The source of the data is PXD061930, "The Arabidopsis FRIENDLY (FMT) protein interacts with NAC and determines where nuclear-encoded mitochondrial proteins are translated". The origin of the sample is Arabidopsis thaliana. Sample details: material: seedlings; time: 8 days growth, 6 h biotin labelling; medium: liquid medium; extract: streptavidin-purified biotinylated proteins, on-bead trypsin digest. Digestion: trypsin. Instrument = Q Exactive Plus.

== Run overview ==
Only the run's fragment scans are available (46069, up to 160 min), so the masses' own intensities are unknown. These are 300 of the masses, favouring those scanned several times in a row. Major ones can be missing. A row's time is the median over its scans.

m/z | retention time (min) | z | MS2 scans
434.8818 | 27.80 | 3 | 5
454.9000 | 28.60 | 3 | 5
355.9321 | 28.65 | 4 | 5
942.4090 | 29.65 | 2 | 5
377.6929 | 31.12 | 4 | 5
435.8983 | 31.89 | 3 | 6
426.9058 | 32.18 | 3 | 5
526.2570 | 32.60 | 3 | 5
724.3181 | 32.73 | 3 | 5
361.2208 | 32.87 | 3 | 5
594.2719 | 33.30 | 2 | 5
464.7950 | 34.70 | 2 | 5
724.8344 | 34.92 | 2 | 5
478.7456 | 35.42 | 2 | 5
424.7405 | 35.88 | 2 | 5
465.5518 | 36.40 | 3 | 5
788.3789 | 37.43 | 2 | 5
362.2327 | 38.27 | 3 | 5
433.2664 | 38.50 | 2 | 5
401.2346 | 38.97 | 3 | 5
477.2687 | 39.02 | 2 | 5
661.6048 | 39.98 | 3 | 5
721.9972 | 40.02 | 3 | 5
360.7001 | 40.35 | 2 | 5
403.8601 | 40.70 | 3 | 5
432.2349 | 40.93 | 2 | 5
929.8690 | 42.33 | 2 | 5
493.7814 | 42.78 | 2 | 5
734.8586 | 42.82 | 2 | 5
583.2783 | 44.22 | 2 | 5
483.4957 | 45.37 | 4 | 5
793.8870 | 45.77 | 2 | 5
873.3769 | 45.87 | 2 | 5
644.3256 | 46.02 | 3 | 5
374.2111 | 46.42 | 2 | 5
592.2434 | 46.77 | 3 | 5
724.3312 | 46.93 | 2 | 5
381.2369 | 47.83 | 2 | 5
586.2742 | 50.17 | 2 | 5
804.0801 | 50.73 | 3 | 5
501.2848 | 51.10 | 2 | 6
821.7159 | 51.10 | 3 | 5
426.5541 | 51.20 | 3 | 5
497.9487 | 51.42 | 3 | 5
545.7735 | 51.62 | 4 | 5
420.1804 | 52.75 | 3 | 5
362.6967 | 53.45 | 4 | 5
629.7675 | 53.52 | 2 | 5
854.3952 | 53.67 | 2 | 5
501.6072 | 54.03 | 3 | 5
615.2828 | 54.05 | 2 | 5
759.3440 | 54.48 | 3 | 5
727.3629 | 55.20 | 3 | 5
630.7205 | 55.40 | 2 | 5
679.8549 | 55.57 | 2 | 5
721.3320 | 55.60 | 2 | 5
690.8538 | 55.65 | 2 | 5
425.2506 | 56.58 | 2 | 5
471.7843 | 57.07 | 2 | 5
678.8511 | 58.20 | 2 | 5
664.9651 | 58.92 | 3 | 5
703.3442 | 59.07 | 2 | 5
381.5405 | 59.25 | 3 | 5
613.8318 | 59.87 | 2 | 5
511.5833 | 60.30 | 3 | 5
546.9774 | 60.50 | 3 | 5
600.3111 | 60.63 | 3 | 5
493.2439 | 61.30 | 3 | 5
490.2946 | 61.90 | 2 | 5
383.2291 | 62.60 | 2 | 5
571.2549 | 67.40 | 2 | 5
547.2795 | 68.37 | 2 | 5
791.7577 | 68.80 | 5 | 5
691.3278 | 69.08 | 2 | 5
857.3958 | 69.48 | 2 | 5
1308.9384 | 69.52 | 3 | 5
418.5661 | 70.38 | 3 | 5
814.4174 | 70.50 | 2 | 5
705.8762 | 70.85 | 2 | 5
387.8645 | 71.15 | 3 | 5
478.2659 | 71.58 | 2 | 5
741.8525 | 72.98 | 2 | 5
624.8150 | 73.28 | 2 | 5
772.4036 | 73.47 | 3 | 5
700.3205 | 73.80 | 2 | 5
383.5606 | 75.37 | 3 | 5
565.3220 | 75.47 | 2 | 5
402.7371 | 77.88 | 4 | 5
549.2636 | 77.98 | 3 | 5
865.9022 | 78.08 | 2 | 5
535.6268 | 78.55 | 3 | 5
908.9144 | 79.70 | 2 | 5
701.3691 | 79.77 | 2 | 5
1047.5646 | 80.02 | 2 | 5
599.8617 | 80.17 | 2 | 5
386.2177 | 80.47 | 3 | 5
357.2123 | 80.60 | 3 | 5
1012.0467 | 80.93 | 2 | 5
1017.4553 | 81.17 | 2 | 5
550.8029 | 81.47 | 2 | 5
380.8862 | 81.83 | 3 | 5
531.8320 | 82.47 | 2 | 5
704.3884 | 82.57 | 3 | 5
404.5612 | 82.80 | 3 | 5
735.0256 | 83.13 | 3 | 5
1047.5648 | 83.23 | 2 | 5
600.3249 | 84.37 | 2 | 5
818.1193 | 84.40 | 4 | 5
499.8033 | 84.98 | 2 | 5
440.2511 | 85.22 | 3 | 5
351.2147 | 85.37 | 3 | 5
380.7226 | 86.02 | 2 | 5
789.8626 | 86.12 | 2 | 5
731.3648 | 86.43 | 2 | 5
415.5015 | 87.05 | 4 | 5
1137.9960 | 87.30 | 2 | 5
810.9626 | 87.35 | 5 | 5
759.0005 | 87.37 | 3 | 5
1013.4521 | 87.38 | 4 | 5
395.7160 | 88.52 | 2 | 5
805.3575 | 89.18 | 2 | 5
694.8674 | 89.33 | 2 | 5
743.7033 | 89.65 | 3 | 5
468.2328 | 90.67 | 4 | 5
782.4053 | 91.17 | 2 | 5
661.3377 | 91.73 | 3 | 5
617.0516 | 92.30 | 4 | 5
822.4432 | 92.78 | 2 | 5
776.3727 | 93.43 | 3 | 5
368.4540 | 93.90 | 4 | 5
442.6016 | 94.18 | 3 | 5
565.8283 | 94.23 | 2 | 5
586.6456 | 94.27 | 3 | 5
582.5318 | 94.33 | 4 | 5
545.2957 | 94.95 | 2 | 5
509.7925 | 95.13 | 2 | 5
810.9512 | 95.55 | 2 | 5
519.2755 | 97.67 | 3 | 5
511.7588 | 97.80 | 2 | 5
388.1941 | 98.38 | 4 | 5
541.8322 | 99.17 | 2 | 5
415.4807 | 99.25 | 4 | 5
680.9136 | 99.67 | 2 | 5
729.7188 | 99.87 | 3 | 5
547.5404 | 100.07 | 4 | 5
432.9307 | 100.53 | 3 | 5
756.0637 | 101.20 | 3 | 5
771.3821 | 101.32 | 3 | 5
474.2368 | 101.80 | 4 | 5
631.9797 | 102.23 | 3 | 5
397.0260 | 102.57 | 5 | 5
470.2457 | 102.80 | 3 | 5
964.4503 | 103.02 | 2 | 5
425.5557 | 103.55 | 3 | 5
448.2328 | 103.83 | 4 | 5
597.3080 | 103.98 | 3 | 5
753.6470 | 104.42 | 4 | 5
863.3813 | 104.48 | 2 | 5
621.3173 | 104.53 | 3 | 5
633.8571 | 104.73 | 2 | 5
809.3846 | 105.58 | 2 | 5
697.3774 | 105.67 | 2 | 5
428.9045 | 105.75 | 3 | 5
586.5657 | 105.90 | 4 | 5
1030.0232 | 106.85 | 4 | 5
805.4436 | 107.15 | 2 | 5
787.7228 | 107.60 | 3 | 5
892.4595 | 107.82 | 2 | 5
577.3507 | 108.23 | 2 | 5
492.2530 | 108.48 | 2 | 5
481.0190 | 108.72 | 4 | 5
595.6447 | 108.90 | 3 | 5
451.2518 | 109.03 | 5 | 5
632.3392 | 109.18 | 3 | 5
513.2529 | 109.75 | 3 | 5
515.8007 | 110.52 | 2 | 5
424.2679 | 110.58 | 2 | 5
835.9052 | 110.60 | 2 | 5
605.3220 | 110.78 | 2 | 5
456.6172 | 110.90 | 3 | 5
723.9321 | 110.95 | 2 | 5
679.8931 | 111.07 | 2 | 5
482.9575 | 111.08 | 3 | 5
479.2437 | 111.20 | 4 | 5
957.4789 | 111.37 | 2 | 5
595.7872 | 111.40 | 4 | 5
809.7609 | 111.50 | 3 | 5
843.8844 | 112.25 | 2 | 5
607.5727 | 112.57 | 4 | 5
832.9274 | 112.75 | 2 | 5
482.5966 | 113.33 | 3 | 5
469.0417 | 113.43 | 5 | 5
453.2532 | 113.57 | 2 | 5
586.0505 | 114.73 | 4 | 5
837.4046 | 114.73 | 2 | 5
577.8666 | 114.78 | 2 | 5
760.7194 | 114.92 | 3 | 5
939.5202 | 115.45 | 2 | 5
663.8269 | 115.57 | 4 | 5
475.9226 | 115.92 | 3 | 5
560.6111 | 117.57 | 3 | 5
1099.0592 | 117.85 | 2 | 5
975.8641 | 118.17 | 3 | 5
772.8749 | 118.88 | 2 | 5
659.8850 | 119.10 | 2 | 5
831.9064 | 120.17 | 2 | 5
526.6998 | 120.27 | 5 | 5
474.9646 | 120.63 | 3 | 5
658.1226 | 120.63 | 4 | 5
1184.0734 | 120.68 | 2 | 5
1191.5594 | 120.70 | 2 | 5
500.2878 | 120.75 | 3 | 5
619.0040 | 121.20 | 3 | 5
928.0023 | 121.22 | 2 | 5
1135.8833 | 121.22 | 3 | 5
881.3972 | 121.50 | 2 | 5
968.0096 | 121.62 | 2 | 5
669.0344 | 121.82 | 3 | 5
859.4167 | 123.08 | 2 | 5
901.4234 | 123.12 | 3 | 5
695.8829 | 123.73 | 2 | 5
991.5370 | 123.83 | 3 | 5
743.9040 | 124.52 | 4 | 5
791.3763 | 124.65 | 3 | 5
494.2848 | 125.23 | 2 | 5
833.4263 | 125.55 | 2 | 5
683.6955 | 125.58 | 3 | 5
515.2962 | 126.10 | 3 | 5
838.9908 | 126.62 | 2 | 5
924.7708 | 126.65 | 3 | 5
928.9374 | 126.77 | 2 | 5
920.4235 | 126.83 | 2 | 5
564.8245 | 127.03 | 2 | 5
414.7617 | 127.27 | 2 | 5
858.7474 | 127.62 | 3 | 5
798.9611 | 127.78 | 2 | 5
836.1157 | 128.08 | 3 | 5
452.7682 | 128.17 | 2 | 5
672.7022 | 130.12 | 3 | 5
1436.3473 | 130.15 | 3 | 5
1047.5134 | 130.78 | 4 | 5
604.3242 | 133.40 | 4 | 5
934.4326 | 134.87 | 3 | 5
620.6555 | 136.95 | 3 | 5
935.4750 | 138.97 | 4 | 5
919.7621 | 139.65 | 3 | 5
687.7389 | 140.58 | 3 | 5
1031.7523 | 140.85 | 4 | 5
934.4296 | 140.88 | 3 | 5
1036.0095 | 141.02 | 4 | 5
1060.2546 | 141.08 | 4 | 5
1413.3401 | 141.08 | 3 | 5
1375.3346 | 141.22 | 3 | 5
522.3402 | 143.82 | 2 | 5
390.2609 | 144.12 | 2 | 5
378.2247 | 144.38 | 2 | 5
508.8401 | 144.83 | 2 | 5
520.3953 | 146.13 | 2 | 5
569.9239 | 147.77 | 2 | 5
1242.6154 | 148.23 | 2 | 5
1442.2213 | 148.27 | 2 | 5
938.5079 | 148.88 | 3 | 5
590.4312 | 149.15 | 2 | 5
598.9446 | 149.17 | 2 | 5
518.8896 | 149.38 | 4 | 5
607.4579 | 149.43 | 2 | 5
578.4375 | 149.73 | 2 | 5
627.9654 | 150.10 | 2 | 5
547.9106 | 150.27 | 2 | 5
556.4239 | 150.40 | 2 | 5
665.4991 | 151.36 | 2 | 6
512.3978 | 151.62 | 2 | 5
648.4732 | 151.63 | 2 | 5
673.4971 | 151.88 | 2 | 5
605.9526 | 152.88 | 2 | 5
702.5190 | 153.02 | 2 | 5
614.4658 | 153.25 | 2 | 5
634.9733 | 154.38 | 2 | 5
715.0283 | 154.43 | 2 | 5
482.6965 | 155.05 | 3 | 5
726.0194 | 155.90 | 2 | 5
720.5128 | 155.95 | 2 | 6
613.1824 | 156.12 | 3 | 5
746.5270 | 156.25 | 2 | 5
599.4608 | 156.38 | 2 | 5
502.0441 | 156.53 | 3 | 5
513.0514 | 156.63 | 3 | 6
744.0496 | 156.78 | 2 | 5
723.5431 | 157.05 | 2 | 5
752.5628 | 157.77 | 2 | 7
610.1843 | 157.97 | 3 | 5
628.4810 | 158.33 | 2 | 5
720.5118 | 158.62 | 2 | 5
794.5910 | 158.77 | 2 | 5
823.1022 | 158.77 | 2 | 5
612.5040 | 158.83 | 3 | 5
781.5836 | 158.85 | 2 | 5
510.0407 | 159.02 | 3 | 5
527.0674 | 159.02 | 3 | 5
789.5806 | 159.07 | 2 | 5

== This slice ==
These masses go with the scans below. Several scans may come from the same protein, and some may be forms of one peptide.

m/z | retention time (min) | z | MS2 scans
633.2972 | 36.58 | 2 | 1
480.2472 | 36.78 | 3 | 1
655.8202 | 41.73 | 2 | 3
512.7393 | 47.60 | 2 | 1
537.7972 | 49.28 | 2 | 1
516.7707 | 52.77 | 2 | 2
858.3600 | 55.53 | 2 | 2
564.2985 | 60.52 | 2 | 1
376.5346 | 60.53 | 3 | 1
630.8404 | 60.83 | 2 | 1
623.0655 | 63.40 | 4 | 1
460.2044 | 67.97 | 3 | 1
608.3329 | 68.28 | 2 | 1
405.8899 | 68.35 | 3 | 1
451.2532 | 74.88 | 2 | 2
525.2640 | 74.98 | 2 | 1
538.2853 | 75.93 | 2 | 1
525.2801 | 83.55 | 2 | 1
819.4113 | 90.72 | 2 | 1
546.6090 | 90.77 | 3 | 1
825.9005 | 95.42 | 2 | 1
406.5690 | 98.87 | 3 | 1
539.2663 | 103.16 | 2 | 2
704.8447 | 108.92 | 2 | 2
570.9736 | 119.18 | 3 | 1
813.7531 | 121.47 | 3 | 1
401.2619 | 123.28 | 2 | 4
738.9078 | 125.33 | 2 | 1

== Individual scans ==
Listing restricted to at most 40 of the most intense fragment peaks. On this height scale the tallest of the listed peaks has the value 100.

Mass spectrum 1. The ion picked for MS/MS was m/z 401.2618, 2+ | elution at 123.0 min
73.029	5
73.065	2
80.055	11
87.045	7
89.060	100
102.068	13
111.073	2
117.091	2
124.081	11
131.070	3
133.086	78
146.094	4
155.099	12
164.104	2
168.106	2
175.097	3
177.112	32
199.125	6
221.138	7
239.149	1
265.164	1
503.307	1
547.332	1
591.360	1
Suggested sequence: none found

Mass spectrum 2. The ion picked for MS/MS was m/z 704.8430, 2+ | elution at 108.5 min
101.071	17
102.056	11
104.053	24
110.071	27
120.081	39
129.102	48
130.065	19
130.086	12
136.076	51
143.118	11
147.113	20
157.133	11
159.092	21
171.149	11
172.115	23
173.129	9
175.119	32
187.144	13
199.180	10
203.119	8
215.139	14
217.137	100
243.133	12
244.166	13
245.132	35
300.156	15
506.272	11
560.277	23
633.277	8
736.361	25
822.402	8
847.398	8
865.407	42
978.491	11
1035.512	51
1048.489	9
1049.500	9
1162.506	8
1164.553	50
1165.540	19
Suggested sequence: MLEGLETESLMR - secure
Fragment ions:
- 102.056: immonium E
- 104.053: immonium M
- 175.119: y1
- 215.139: LE-CO internal
- 217.137: a2
- 243.133: LE internal
- 245.132: b2
- 300.156: LEG internal
- 506.272: y4
- 736.361: y6
- 847.398: y7-H2O
- 865.407: y7
- 978.491: y8
- 1035.512: y9
- 1164.553: y10

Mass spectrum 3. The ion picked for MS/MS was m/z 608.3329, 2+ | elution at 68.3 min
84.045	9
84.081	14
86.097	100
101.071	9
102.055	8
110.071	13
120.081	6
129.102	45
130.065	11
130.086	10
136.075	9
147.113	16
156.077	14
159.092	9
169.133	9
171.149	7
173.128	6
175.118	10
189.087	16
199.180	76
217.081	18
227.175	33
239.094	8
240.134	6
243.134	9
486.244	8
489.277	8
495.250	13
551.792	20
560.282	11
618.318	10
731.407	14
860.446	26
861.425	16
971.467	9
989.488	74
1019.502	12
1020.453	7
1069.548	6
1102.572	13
Suggested sequence: LLEELERGEK - secure
Fragment ions:
- 84.045: immonium E-H2O
- 84.081: immonium K-NH3
- 86.097: immonium L/I
- 102.055: immonium E
- 129.102: y1-H2O
- 130.086: y1-NH3
- 147.113: y1
- 199.180: a2
- 227.175: b2
- 243.134: LE internal
- 486.244: y8-H2O^2
- 489.277: y4
- 495.250: y8^2
- 551.792: y9^2
- 618.318: y5
- 731.407: y6
- 860.446: y7
- 989.488: y8
- 1069.548: b9
- 1102.572: y9

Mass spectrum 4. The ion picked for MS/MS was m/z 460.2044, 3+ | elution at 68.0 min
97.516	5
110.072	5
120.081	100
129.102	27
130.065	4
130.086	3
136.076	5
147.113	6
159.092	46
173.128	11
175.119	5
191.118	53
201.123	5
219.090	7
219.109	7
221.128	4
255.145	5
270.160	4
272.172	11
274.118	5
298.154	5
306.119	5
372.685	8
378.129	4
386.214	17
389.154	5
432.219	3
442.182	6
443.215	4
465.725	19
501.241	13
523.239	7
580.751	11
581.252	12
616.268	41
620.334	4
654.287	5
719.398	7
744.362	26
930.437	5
Suggested sequence: AFDDWKDDNPR - secure
Fragment ions:
- 120.081: immonium F
- 159.092: immonium W
- 175.119: y1
- 191.118: a2
- 255.145: y2-NH3
- 272.172: y2
- 372.685: y6^2
- 378.129: FDD internal
- 386.214: y3
- 465.725: y7^2
- 501.241: y4
- 523.239: y8^2
- 580.751: y9^2
- 581.252: y9^2 iso1
- 616.268: y5
- 654.287: y10^2
- 744.362: y6
- 930.437: y7

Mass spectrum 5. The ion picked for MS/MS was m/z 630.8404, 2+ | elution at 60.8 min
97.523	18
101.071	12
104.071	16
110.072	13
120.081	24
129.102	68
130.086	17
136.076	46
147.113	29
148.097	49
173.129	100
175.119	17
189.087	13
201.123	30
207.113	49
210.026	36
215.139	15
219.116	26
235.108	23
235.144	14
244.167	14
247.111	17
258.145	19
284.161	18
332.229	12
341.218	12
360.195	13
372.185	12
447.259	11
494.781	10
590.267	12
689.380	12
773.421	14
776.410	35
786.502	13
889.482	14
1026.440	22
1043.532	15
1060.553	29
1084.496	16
Suggested sequence: SLGNLSLEDKGK - secure
Fragment ions:
- 129.102: y1-H2O
- 130.086: y1-NH3
- 147.113: y1
- 173.129: a2
- 201.123: b2
- 258.145: b3
- 332.229: y3
- 372.185: b4
- 447.259: y4
- 689.380: y6
- 776.410: y7
- 889.482: y8
- 1043.532: y10-NH3
- 1060.553: y10

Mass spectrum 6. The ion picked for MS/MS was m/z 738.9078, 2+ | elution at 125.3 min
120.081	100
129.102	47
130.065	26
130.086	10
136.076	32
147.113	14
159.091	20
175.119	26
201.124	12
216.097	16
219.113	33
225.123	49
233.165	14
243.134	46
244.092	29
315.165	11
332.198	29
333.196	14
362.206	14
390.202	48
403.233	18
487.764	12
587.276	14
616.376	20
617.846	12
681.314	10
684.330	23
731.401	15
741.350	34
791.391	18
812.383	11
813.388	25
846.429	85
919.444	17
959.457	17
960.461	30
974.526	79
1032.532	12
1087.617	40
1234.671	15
Suggested sequence: [+42.0106]-SLFLKDDSIQIR - secure
Fragment ions:
- 120.081: immonium F
- 175.119: y1
- 201.124: SI internal
- 225.123: b2-H2O
- 243.134: b2
- 362.206: a3
- 390.202: b3
- 487.764: y8^2
- 616.376: y5
- 617.846: y10^2
- 731.401: y6
- 846.429: y7
- 974.526: y8
- 1087.617: y9
- 1234.671: y10

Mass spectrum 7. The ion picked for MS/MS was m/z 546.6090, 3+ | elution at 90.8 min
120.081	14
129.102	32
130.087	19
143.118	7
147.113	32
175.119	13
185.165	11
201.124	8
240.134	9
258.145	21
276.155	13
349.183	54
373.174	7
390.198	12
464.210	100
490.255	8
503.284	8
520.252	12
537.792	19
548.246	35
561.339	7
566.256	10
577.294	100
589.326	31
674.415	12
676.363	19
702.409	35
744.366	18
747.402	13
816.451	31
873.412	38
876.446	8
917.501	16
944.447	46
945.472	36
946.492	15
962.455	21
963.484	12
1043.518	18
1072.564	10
Suggested sequence: EGELHPVEAVIDSSR - secure
Fragment ions:
- 175.119: y1
- 349.183: y3
- 464.210: y4
- 548.246: b5-H2O
- 566.256: b5
- 577.294: y5
- 676.363: y6
- 744.366: b7-H2O
- 747.402: y7
- 873.412: b8-H2O
- 876.446: y8
- 944.447: b9-H2O
- 962.455: b9
- 1043.518: b10-H2O
- 1072.564: y10
Probable second peptide in the scan: RWFVLNEK [z=2] - y1 147.113, y2 276.155, y3 390.198, b3 490.255, y4 503.284, b4 589.326, b5 702.409, b6 816.451

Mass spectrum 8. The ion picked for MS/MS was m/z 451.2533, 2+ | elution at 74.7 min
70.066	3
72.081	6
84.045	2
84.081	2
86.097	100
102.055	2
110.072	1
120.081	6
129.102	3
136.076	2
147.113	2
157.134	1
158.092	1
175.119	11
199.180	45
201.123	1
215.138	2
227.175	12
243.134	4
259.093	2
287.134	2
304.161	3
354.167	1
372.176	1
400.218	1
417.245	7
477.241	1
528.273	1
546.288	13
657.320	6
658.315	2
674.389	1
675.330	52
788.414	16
Suggested sequence: LLEELER - outside chance; or LLEEIER - outside chance; or IIEEIER - outside chance
Leucine and isoleucine cannot be told apart here.
Fragment ions (best match):
- 84.045: immonium E-H2O
- 86.097: immonium L/I
- 102.055: immonium E
- 158.092: y1-NH3
- 175.119: y1
- 199.180: a2
- 215.138: LE-CO internal
- 227.175: b2
- 243.134: LE internal
- 259.093: EE internal
- 287.134: y2-NH3
- 304.161: y2
- 354.167: LEE-H2O internal
- 372.176: LEE internal
- 400.218: y3-NH3
- 417.245: y3
- 528.273: y4-H2O
- 546.288: y4
- 657.320: y5-H2O
- 675.330: y5
- 788.414: y6

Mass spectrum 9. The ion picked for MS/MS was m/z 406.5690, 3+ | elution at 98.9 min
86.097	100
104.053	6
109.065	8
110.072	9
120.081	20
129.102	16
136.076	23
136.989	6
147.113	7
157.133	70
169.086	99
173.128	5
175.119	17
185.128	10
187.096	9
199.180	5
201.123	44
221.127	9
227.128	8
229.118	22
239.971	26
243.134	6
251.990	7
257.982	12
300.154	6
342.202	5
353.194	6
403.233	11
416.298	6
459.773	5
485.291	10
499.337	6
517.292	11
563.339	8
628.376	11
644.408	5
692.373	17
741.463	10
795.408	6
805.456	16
Suggested sequence: AIDLLEM[+15.9949]LKR - secure
Fragment ions:
- 86.097: immonium L/I
- 104.053: immonium M
- 157.133: a2
- 175.119: y1
- 185.128: b2
- 201.123: ID-CO internal
- 229.118: ID internal
- 243.134: LE internal
- 300.154: b3
- 342.202: IDL internal
- 403.233: y6^2
- 416.298: y3
- 459.773: y7^2
- 485.291: y8-CH4SO^2
- 499.337: y4-CH4SO
- 517.292: y8^2
- 563.339: y4
- 628.376: y5-CH4SO
- 692.373: y5
- 741.463: y6-CH4SO
- 805.456: y6

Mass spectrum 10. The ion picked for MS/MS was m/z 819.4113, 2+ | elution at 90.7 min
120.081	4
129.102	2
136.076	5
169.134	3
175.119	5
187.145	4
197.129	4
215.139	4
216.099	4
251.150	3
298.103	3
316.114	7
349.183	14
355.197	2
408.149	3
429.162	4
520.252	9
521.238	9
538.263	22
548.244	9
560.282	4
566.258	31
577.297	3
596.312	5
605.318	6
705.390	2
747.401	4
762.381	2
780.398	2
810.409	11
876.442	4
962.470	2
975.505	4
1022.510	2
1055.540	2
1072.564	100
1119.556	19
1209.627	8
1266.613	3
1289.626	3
The same neutral mass as scan 7, in a different charge state and at about the same time. Recurring here: scan 7's b5, b9, y1, y3, y5, y7, y8 and y10.
Suggested sequence: EGELHPVEAVIDSSR - secure
Fragment ions:
- 169.134: PV-CO internal
- 175.119: y1
- 197.129: PV internal
- 251.150: LH internal
- 298.103: b3-H2O
- 316.114: b3
- 349.183: y3
- 538.263: a5
- 548.244: b5-H2O
- 566.258: b5
- 577.297: y5
- 596.312: y11-H2O^2
- 605.318: y11^2
- 747.401: y7
- 762.381: b7
- 810.409: p-H2O^2
- 876.442: y8
- 962.470: b9
- 975.505: y9
- 1055.540: y10-NH3
- 1072.564: y10
- 1209.627: y11
- 1289.626: b12

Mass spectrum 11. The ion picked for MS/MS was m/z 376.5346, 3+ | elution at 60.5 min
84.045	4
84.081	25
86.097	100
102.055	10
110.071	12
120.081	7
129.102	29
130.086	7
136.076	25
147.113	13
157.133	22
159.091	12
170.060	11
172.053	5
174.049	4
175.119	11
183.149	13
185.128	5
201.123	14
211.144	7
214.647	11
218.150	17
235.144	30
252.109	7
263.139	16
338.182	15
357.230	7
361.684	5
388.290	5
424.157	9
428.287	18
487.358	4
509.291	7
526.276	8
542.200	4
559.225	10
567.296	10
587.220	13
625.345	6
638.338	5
Suggested sequence: NHDGYLPIAK - secure
Fragment ions:
- 84.081: immonium K-NH3
- 86.097: immonium L/I
- 110.071: immonium H
- 129.102: y1-H2O
- 130.086: y1-NH3
- 136.076: immonium Y
- 147.113: y1
- 157.133: IA-CO internal
- 183.149: LP-CO internal
- 185.128: IA internal
- 201.123: y2-NH3
- 211.144: LP internal
- 214.647: y4^2
- 218.150: y2
- 252.109: b2
- 424.157: b4
- 428.287: y4
- 559.225: a5
- 587.220: b5

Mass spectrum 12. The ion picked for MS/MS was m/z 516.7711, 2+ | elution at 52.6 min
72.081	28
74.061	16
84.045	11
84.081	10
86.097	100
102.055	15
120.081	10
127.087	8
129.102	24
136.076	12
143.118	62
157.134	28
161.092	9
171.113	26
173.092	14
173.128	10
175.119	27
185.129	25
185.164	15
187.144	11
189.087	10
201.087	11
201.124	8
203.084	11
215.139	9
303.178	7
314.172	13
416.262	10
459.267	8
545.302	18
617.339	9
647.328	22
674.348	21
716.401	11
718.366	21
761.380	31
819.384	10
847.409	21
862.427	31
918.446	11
Suggested sequence: GLTSEELQR - secure
Fragment ions:
- 74.061: immonium T
- 84.045: immonium E-H2O
- 86.097: immonium L/I
- 102.055: immonium E
- 143.118: a2
- 161.092: TS-CO internal
- 171.113: b2
- 175.119: y1
- 187.144: LT-CO internal
- 189.087: TS internal
- 215.139: LT internal
- 303.178: y2
- 416.262: y3
- 545.302: y4
- 674.348: y5
- 761.380: y6
- 862.427: y7

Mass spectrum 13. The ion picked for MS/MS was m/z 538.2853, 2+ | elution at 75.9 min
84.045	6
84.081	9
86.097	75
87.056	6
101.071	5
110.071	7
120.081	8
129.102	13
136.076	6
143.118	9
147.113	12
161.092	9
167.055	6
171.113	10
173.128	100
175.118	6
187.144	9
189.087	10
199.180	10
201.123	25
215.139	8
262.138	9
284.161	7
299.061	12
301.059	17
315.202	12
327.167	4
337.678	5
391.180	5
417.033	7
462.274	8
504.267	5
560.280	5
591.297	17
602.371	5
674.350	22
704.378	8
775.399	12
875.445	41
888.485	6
Compared with scan 5, this peptide measures about 185.11 Da lighter. Shared peaks include that scan's b2 and y1. Moved by the same mass: scan 5's y6 to 504.267 (y4 here), y7 to 591.297 (y5 here), y8 to 704.378 (y6 here), y10 to 875.445 (y8 here).
Suggested sequence: SLGNLSLEDK - secure
Fragment ions:
- 84.045: immonium E-H2O
- 84.081: immonium K-NH3
- 86.097: immonium L/I
- 87.056: immonium N
- 129.102: y1-H2O
- 143.118: LG-CO internal
- 147.113: y1
- 171.113: LG internal
- 173.128: a2
- 201.123: b2
- 262.138: y2
- 391.180: y3
- 504.267: y4
- 591.297: y5
- 704.378: y6
- 875.445: y8
Probable second peptide in the scan: TSLTPDFPAK [z=2] - b2 189.087, y3 315.202, y4 462.274, y6 674.350, y7 775.399, y8 888.485

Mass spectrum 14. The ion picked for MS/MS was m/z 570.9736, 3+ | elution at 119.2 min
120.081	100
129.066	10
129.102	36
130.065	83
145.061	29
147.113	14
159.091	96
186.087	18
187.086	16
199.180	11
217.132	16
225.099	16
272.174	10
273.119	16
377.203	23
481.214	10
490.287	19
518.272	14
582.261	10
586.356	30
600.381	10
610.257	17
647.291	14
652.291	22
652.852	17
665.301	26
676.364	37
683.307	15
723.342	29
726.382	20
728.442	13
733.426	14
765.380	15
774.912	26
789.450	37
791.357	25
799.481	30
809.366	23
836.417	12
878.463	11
Suggested sequence: HSPLTEGSILWITEK - secure
Fragment ions:
- 129.102: y1-H2O
- 147.113: y1
- 159.091: immonium W
- 225.099: b2
- 377.203: y3
- 490.287: y4
- 518.272: b10^2
- 676.364: y5
- 789.450: y6
Probable second peptide in the scan: KTSVVAFPFDFDKAQSIRPK [z=4] - b6 586.356, y5 600.381, y6 728.442, b7 733.426, y7 799.481

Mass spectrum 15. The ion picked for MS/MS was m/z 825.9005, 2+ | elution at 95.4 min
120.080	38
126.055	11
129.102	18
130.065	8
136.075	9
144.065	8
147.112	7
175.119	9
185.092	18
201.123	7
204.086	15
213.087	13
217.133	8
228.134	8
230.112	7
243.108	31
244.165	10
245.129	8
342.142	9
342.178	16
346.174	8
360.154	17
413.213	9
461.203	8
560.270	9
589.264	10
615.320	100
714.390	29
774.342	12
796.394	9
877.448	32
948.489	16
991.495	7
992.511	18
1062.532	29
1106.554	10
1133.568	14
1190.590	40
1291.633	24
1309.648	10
Suggested sequence: DPFTGANAYVPGQASR - secure
Fragment ions:
- 120.080: immonium F
- 136.075: immonium Y
- 175.119: y1
- 185.092: a2
- 213.087: b2
- 217.133: PF-CO internal
- 230.112: TGA internal
- 243.108: GAN internal
- 245.129: PF internal
- 342.142: b3-H2O
- 346.174: PFT internal
- 360.154: b3
- 461.203: b4
- 589.264: b6
- 615.320: y6
- 714.390: y7
- 774.342: b8
- 877.448: y8
- 948.489: y9
- 1062.532: y10
- 1133.568: y11
- 1190.590: y12
- 1291.633: y13

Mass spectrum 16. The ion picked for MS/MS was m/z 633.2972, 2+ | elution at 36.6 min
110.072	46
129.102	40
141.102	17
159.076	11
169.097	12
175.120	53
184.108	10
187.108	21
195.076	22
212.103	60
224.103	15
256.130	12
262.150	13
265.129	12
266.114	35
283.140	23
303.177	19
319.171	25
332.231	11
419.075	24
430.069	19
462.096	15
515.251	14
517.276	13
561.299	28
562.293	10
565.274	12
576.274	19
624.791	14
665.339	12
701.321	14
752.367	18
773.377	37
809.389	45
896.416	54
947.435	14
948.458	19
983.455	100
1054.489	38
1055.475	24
Suggested sequence: NPASSGSTQNFR - secure
Fragment ions:
- 141.102: PA-CO internal
- 159.076: AS internal
- 169.097: PA internal
- 175.120: y1
- 184.108: a2
- 195.076: b2-NH3
- 212.103: b2
- 256.130: PAS internal
- 265.129: b3-H2O
- 266.114: b3-NH3
- 283.140: b3
- 576.274: y11^2
- 665.339: y5
- 752.367: y6
- 809.389: y7
- 896.416: y8
- 983.455: y9
- 1054.489: y10

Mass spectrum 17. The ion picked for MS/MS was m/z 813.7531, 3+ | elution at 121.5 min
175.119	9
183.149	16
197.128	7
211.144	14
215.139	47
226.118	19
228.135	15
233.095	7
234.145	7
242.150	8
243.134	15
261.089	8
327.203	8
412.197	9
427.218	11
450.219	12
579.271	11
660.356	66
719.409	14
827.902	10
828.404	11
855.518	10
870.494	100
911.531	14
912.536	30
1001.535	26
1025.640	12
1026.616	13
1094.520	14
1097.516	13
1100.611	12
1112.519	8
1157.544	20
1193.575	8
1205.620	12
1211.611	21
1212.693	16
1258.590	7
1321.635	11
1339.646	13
Suggested sequence: EISSSDIGHSVVQVMPLPITDSK - probable
Fragment ions:
- 183.149: PL-CO internal
- 211.144: PL internal
- 215.139: a2
- 228.135: VQ internal
- 234.145: y2
- 243.134: b2
- 327.203: VVQ internal
- 427.218: PITD internal
- 450.219: y4
- 660.356: y6
- 870.494: y8
- 1001.535: y9
- 1094.520: b11-H2O
- 1100.611: y10
- 1112.519: b11
- 1193.575: b12-H2O
- 1321.635: b13-H2O
- 1339.646: b13

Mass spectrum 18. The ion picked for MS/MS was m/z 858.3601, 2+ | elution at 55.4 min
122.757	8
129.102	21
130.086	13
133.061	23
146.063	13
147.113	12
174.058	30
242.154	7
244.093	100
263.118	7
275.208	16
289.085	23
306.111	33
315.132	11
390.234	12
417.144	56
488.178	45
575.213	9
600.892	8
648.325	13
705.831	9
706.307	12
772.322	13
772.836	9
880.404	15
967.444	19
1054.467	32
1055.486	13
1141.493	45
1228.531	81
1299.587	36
Suggested sequence: [+42.0106]-MDQASSSSTMEEDKK - secure
Fragment ions:
- 129.102: y1-H2O
- 130.086: y1-NH3
- 146.063: a1
- 147.113: y1
- 174.058: b1
- 244.093: DQ internal
- 275.208: y2
- 289.085: b2
- 315.132: DQA internal
- 390.234: y3
- 417.144: b3
- 488.178: b4
- 575.213: b5
- 648.325: y5
- 880.404: y7
- 967.444: y8
- 1054.467: y9
- 1141.493: y10
- 1228.531: y11
- 1299.587: y12

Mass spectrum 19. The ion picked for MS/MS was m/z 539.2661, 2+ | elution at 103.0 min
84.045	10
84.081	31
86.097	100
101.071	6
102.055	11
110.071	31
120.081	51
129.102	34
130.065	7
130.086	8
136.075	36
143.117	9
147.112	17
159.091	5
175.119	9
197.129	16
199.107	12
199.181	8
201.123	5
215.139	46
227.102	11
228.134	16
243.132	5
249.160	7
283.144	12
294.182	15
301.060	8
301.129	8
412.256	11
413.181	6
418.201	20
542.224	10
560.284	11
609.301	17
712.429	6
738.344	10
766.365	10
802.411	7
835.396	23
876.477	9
Suggested sequence: ELPEWEFK - secure
Fragment ions:
- 84.045: immonium E-H2O
- 84.081: immonium K-NH3
- 86.097: immonium L/I
- 102.055: a1
- 120.081: immonium F
- 129.102: y1-H2O
- 130.086: y1-NH3
- 147.112: y1
- 159.091: immonium W
- 199.107: PE-CO internal
- 215.139: a2
- 227.102: PE internal
- 243.132: b2
- 294.182: y2
- 413.181: PEW internal
- 418.201: y6^2
- 542.224: PEWE internal
- 609.301: y4
- 738.344: y5
- 835.396: y6

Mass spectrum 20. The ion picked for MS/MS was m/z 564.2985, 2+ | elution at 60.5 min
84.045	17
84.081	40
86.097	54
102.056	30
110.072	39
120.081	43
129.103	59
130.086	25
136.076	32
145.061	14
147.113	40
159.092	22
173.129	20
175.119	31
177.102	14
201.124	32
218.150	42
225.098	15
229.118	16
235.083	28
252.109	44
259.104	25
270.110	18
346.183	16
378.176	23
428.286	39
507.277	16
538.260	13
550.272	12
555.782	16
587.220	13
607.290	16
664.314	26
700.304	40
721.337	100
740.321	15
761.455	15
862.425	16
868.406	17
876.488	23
Same neutral mass as scan 11, at another charge and at about the same time. Recurring here: scan 11's b2, b5, y1, y2 and y4.
Suggested sequence: NHDGYLPIAK - secure
Fragment ions:
- 84.081: immonium K-NH3
- 86.097: immonium L/I
- 110.072: immonium H
- 129.103: y1-H2O
- 130.086: y1-NH3
- 136.076: immonium Y
- 147.113: y1
- 201.124: y2-NH3
- 218.150: y2
- 235.083: b2-NH3
- 252.109: b2
- 428.286: y4
- 507.277: y9^2
- 555.782: p-NH3^2
- 587.220: b5
- 700.304: b6
- 761.455: y7
- 876.488: y8

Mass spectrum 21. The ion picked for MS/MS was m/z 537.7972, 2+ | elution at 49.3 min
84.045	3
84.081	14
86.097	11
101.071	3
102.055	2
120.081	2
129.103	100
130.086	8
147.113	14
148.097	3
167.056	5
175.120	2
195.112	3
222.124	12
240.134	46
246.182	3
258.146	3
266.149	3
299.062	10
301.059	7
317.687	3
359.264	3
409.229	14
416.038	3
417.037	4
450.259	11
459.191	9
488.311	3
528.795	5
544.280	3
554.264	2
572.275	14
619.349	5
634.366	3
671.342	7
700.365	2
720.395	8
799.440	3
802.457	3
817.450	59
Suggested sequence: EKPTMELVK - secure
Fragment ions:
- 84.045: immonium E-H2O
- 84.081: immonium K-NH3
- 86.097: immonium L/I
- 102.055: a1
- 129.103: y1-H2O
- 130.086: y1-NH3
- 147.113: y1
- 240.134: b2-H2O
- 246.182: y2
- 258.146: b2
- 359.264: y3
- 409.229: y7^2
- 459.191: PTME internal
- 488.311: y4
- 528.795: p-H2O^2
- 572.275: PTMEL internal
- 619.349: y5
- 671.342: PTMELV internal
- 720.395: y6
- 799.440: y7-H2O
- 817.450: y7

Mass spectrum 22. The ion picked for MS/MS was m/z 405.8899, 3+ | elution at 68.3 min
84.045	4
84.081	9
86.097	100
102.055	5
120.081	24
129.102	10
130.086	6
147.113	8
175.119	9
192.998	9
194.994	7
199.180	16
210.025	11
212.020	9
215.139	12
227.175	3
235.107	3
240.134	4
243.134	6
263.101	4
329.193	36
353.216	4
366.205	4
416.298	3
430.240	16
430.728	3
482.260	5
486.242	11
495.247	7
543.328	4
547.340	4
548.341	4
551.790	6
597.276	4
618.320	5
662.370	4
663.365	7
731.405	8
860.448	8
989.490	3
Same neutral mass as scan 3, at another charge and at about the same time. Shared peaks include that scan's b2, y1, y5, y6, y7, y8, y8^2 and y9^2.
Suggested sequence: LLEELERGEK - secure
Fragment ions:
- 84.045: immonium E-H2O
- 84.081: immonium K-NH3
- 86.097: immonium L/I
- 102.055: immonium E
- 129.102: y1-H2O
- 130.086: y1-NH3
- 147.113: y1
- 199.180: a2
- 215.139: LE-CO internal
- 227.175: b2
- 243.134: LE internal
- 366.205: y6^2
- 430.728: y7^2
- 486.242: y8-H2O^2
- 495.247: y8^2
- 551.790: y9^2
- 618.320: y5
- 731.405: y6
- 860.448: y7
- 989.490: y8

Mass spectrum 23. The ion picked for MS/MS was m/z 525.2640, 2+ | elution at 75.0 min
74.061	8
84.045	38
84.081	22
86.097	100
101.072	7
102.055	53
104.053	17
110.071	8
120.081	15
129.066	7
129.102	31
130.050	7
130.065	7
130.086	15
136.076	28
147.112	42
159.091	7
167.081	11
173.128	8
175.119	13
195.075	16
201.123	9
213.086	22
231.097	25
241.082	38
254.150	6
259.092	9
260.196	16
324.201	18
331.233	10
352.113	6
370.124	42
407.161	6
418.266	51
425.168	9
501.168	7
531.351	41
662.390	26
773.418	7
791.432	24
Suggested sequence: EEEMLSAIK - secure
Fragment ions:
- 84.045: immonium E-H2O
- 84.081: immonium K-NH3
- 86.097: immonium L/I
- 102.055: a1
- 104.053: immonium M
- 129.102: y1-H2O
- 130.086: y1-NH3
- 147.112: y1
- 201.123: y4-NH3^2
- 231.097: a2
- 241.082: b2-H2O
- 259.092: b2
- 260.196: y2
- 331.233: y3
- 370.124: b3-H2O
- 418.266: y4
- 501.168: b4-H2O
- 531.351: y5
- 662.390: y6
- 773.418: y7-H2O
- 791.432: y7

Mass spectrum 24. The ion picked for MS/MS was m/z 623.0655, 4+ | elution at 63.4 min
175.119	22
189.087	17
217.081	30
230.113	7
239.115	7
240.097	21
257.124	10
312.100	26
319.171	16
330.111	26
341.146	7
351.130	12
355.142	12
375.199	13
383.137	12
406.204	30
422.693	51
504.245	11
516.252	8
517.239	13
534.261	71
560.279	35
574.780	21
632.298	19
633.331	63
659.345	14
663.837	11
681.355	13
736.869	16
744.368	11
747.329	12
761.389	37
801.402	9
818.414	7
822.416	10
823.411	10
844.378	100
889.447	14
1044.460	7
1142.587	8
Suggested sequence: SETDKKPWGITTQQQQVQSGSR - secure
Fragment ions:
- 175.119: y1
- 189.087: a2
- 217.081: b2
- 230.113: TQ internal
- 257.124: QQ internal
- 319.171: y3
- 406.204: y4
- 516.252: y5-H2O
- 517.239: y5-NH3
- 534.261: y5
- 633.331: y6
- 663.837: b12-H2O^2
- 736.869: b13^2
- 744.368: y7-NH3
- 761.389: y7
- 801.402: y21^3
- 889.447: y8
- 1142.587: b10

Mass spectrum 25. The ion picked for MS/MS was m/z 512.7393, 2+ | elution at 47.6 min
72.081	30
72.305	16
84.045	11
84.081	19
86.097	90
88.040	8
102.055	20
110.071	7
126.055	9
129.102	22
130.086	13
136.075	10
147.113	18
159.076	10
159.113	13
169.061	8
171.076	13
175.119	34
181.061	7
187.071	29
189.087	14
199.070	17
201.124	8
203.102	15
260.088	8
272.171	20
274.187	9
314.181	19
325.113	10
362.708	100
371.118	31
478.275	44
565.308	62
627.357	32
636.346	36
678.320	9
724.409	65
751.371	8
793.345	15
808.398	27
Suggested sequence: ESGDASGFVR - secure
Fragment ions:
- 72.081: immonium V
- 84.045: immonium E-H2O
- 88.040: immonium D
- 102.055: a1
- 175.119: y1
- 189.087: a2
- 199.070: b2-H2O
- 260.088: SGD internal
- 274.187: y2
- 371.118: b4-H2O
- 478.275: y4
- 565.308: y5
- 636.346: y6
- 751.371: y7
- 808.398: y8

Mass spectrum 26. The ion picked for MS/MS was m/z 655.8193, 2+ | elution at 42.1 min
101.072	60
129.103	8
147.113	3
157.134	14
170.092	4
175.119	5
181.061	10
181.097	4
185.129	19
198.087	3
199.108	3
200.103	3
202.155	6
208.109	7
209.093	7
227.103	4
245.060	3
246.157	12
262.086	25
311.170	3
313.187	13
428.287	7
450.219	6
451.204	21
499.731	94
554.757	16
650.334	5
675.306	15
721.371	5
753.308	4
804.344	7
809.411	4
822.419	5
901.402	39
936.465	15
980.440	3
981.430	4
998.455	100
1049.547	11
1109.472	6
Suggested sequence: LAQPPEGNEEAR - secure
Fragment ions:
- 101.072: immonium Q
- 157.134: a2
- 175.119: y1
- 185.129: b2
- 199.108: PE-CO internal
- 200.103: AQ internal
- 209.093: PE-H2O internal
- 227.103: PE internal
- 246.157: y2
- 313.187: b3
- 451.204: y8^2
- 499.731: y9^2
- 554.757: y10-H2O^2
- 675.306: y6
- 804.344: y7
- 901.402: y8
- 980.440: y9-H2O
- 981.430: y9-NH3
- 998.455: y9

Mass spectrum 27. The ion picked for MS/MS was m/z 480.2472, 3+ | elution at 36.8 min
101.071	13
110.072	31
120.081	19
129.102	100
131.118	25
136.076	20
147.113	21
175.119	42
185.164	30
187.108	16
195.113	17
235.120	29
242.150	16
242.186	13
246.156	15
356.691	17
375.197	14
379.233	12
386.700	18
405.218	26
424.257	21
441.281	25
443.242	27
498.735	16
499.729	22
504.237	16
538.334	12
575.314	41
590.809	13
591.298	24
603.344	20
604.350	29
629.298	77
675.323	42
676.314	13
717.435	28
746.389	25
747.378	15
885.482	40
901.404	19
Against scan 26, the neutral mass is about 128.10 Da heavier. Shared peaks include scan 26's y1, y2, y8 and y9^2. Moved by the same mass: that scan's b3 to 441.281 (b4 here).
Suggested sequence: KLAQPPEGNEEAR - secure
Fragment ions:
- 101.071: immonium Q
- 175.119: y1
- 242.186: b2
- 246.156: y2
- 375.197: y3
- 424.257: b4-NH3
- 441.281: b4
- 499.729: y9^2
- 504.237: y4
- 538.334: b5
- 901.404: y8

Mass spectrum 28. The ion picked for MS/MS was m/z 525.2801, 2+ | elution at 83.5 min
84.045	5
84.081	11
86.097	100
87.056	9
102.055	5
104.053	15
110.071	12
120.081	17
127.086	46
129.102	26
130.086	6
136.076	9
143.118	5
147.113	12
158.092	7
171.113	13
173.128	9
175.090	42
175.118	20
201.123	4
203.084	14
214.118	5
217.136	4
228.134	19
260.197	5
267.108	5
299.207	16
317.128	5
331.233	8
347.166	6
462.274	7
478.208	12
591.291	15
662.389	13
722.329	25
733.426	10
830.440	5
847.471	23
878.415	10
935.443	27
Suggested sequence: AMNASLMALK - secure
Fragment ions:
- 84.081: immonium K-NH3
- 86.097: immonium L/I
- 87.056: immonium N
- 104.053: immonium M
- 129.102: y1-H2O
- 130.086: y1-NH3
- 147.113: y1
- 173.128: SL-CO internal
- 175.090: a2
- 201.123: SL internal
- 203.084: b2
- 260.197: y2
- 317.128: b3
- 331.233: y3
- 462.274: y4
- 662.389: y6
- 733.426: y7
- 830.440: y8-NH3
- 847.471: y8
Probable second peptide in the scan: IGGVMIMGDR [z=2] - b2 171.113, y1 175.118, b3 228.134, y3 347.166, y4 478.208, y5 591.291, y6 722.329, y8 878.415, y9 935.443

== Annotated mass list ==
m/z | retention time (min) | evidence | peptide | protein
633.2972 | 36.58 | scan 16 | NPASSGSTQNFR | PMIR1
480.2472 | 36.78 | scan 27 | KLAQPPEGNEEAR | UEV1A
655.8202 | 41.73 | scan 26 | LAQPPEGNEEAR | UEV1A
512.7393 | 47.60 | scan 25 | ESGDASGFVR | PMIR1
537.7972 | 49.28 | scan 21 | EKPTMELVK | RPL13B
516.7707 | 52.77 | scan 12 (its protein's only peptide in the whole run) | GLTSEELQR | UKL1 (rests on one peptide)
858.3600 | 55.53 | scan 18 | [+42.0106]-MDQASSSSTMEEDKK | hypothetical protein (A0A384KZ18)
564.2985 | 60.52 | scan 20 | NHDGYLPIAK | BAM3
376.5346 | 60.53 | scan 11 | NHDGYLPIAK | BAM3
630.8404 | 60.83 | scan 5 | SLGNLSLEDKGK | hypothetical protein (A0A384KZ18)
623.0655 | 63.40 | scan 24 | SETDKKPWGITTQQQQVQSGSR | PMIR1
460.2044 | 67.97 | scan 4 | AFDDWKDDNPR | TAP46
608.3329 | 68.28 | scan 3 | LLEELERGEK | UEV1A (or a close relative)
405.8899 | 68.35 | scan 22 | LLEELERGEK | UEV1A (or a close relative)
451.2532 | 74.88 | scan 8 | LLEELER (I or L uncertain) | UEV1A (or a close relative)
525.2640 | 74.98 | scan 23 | EEEMLSAIK | TAP46
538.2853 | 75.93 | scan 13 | SLGNLSLEDK | hypothetical protein (A0A384KZ18)
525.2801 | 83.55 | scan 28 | AMNASLMALK | BAM3
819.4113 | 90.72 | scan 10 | EGELHPVEAVIDSSR | hypothetical protein (A0A384KZ18)
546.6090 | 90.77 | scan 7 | EGELHPVEAVIDSSR | hypothetical protein (A0A384KZ18)
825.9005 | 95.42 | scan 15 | DPFTGANAYVPGQASR | hypothetical protein (A0A7G2EML3)
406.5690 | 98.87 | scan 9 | AIDLLEM[+15.9949]LKR | TAP46
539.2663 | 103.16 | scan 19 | ELPEWEFK | SIR
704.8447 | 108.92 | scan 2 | MLEGLETESLMR | PMIR1
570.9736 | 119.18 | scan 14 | HSPLTEGSILWITEK | H/ACA ribonucleoprotein complex non-core subunit NAF1 (A0A7G2DTZ7)
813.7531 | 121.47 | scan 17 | EISSSDIGHSVVQVMPLPITDSK | ER membrane protein complex subunit 1 (A0A7G2FBW7)
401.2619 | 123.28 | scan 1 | no label | -
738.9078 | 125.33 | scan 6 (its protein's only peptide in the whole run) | [+42.0106]-SLFLKDDSIQIR | CAF1-6 (or a close relative) (rests on one peptide)

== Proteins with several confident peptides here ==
- Scans 2, 16, 24 and 25: 4 peptides of Protein PLASTID MOVEMENT IMPAIRED 1-RELATED 1 (PMIR1, F4K5K6). These scans cover residues 223-234, 656-667, 811-820 and 1081-1102 of its 1164 residues.
- Scans 3, 8, 22, 26 and 27: 4 peptides of Ubiquitin-conjugating enzyme E2 variant 1A (UEV1A, Q93YP0). These scans cover residues 16-25 and 134-146 of its 158 residues. 2 of the peptides could also come from a close relative.
- Scans 4, 9 and 23: 3 peptides of PP2A regulatory subunit TAP46 (TAP46, Q8LDQ4). These scans cover residues 204-222 and 384-394 of its 405 residues.
- Scans 5, 7, 10, 13 and 18: 4 peptides of hypothetical protein (At3g58600, A0A384KZ18). These scans cover residues 1-15, 101-115 and 207-218 of its 302 residues.
- Scans 11, 20 and 28: 2 peptides of Beta-amylase 3, chloroplastic (BAM3, O23553). These scans cover residues 108-117 and 397-406 of its 548 residues.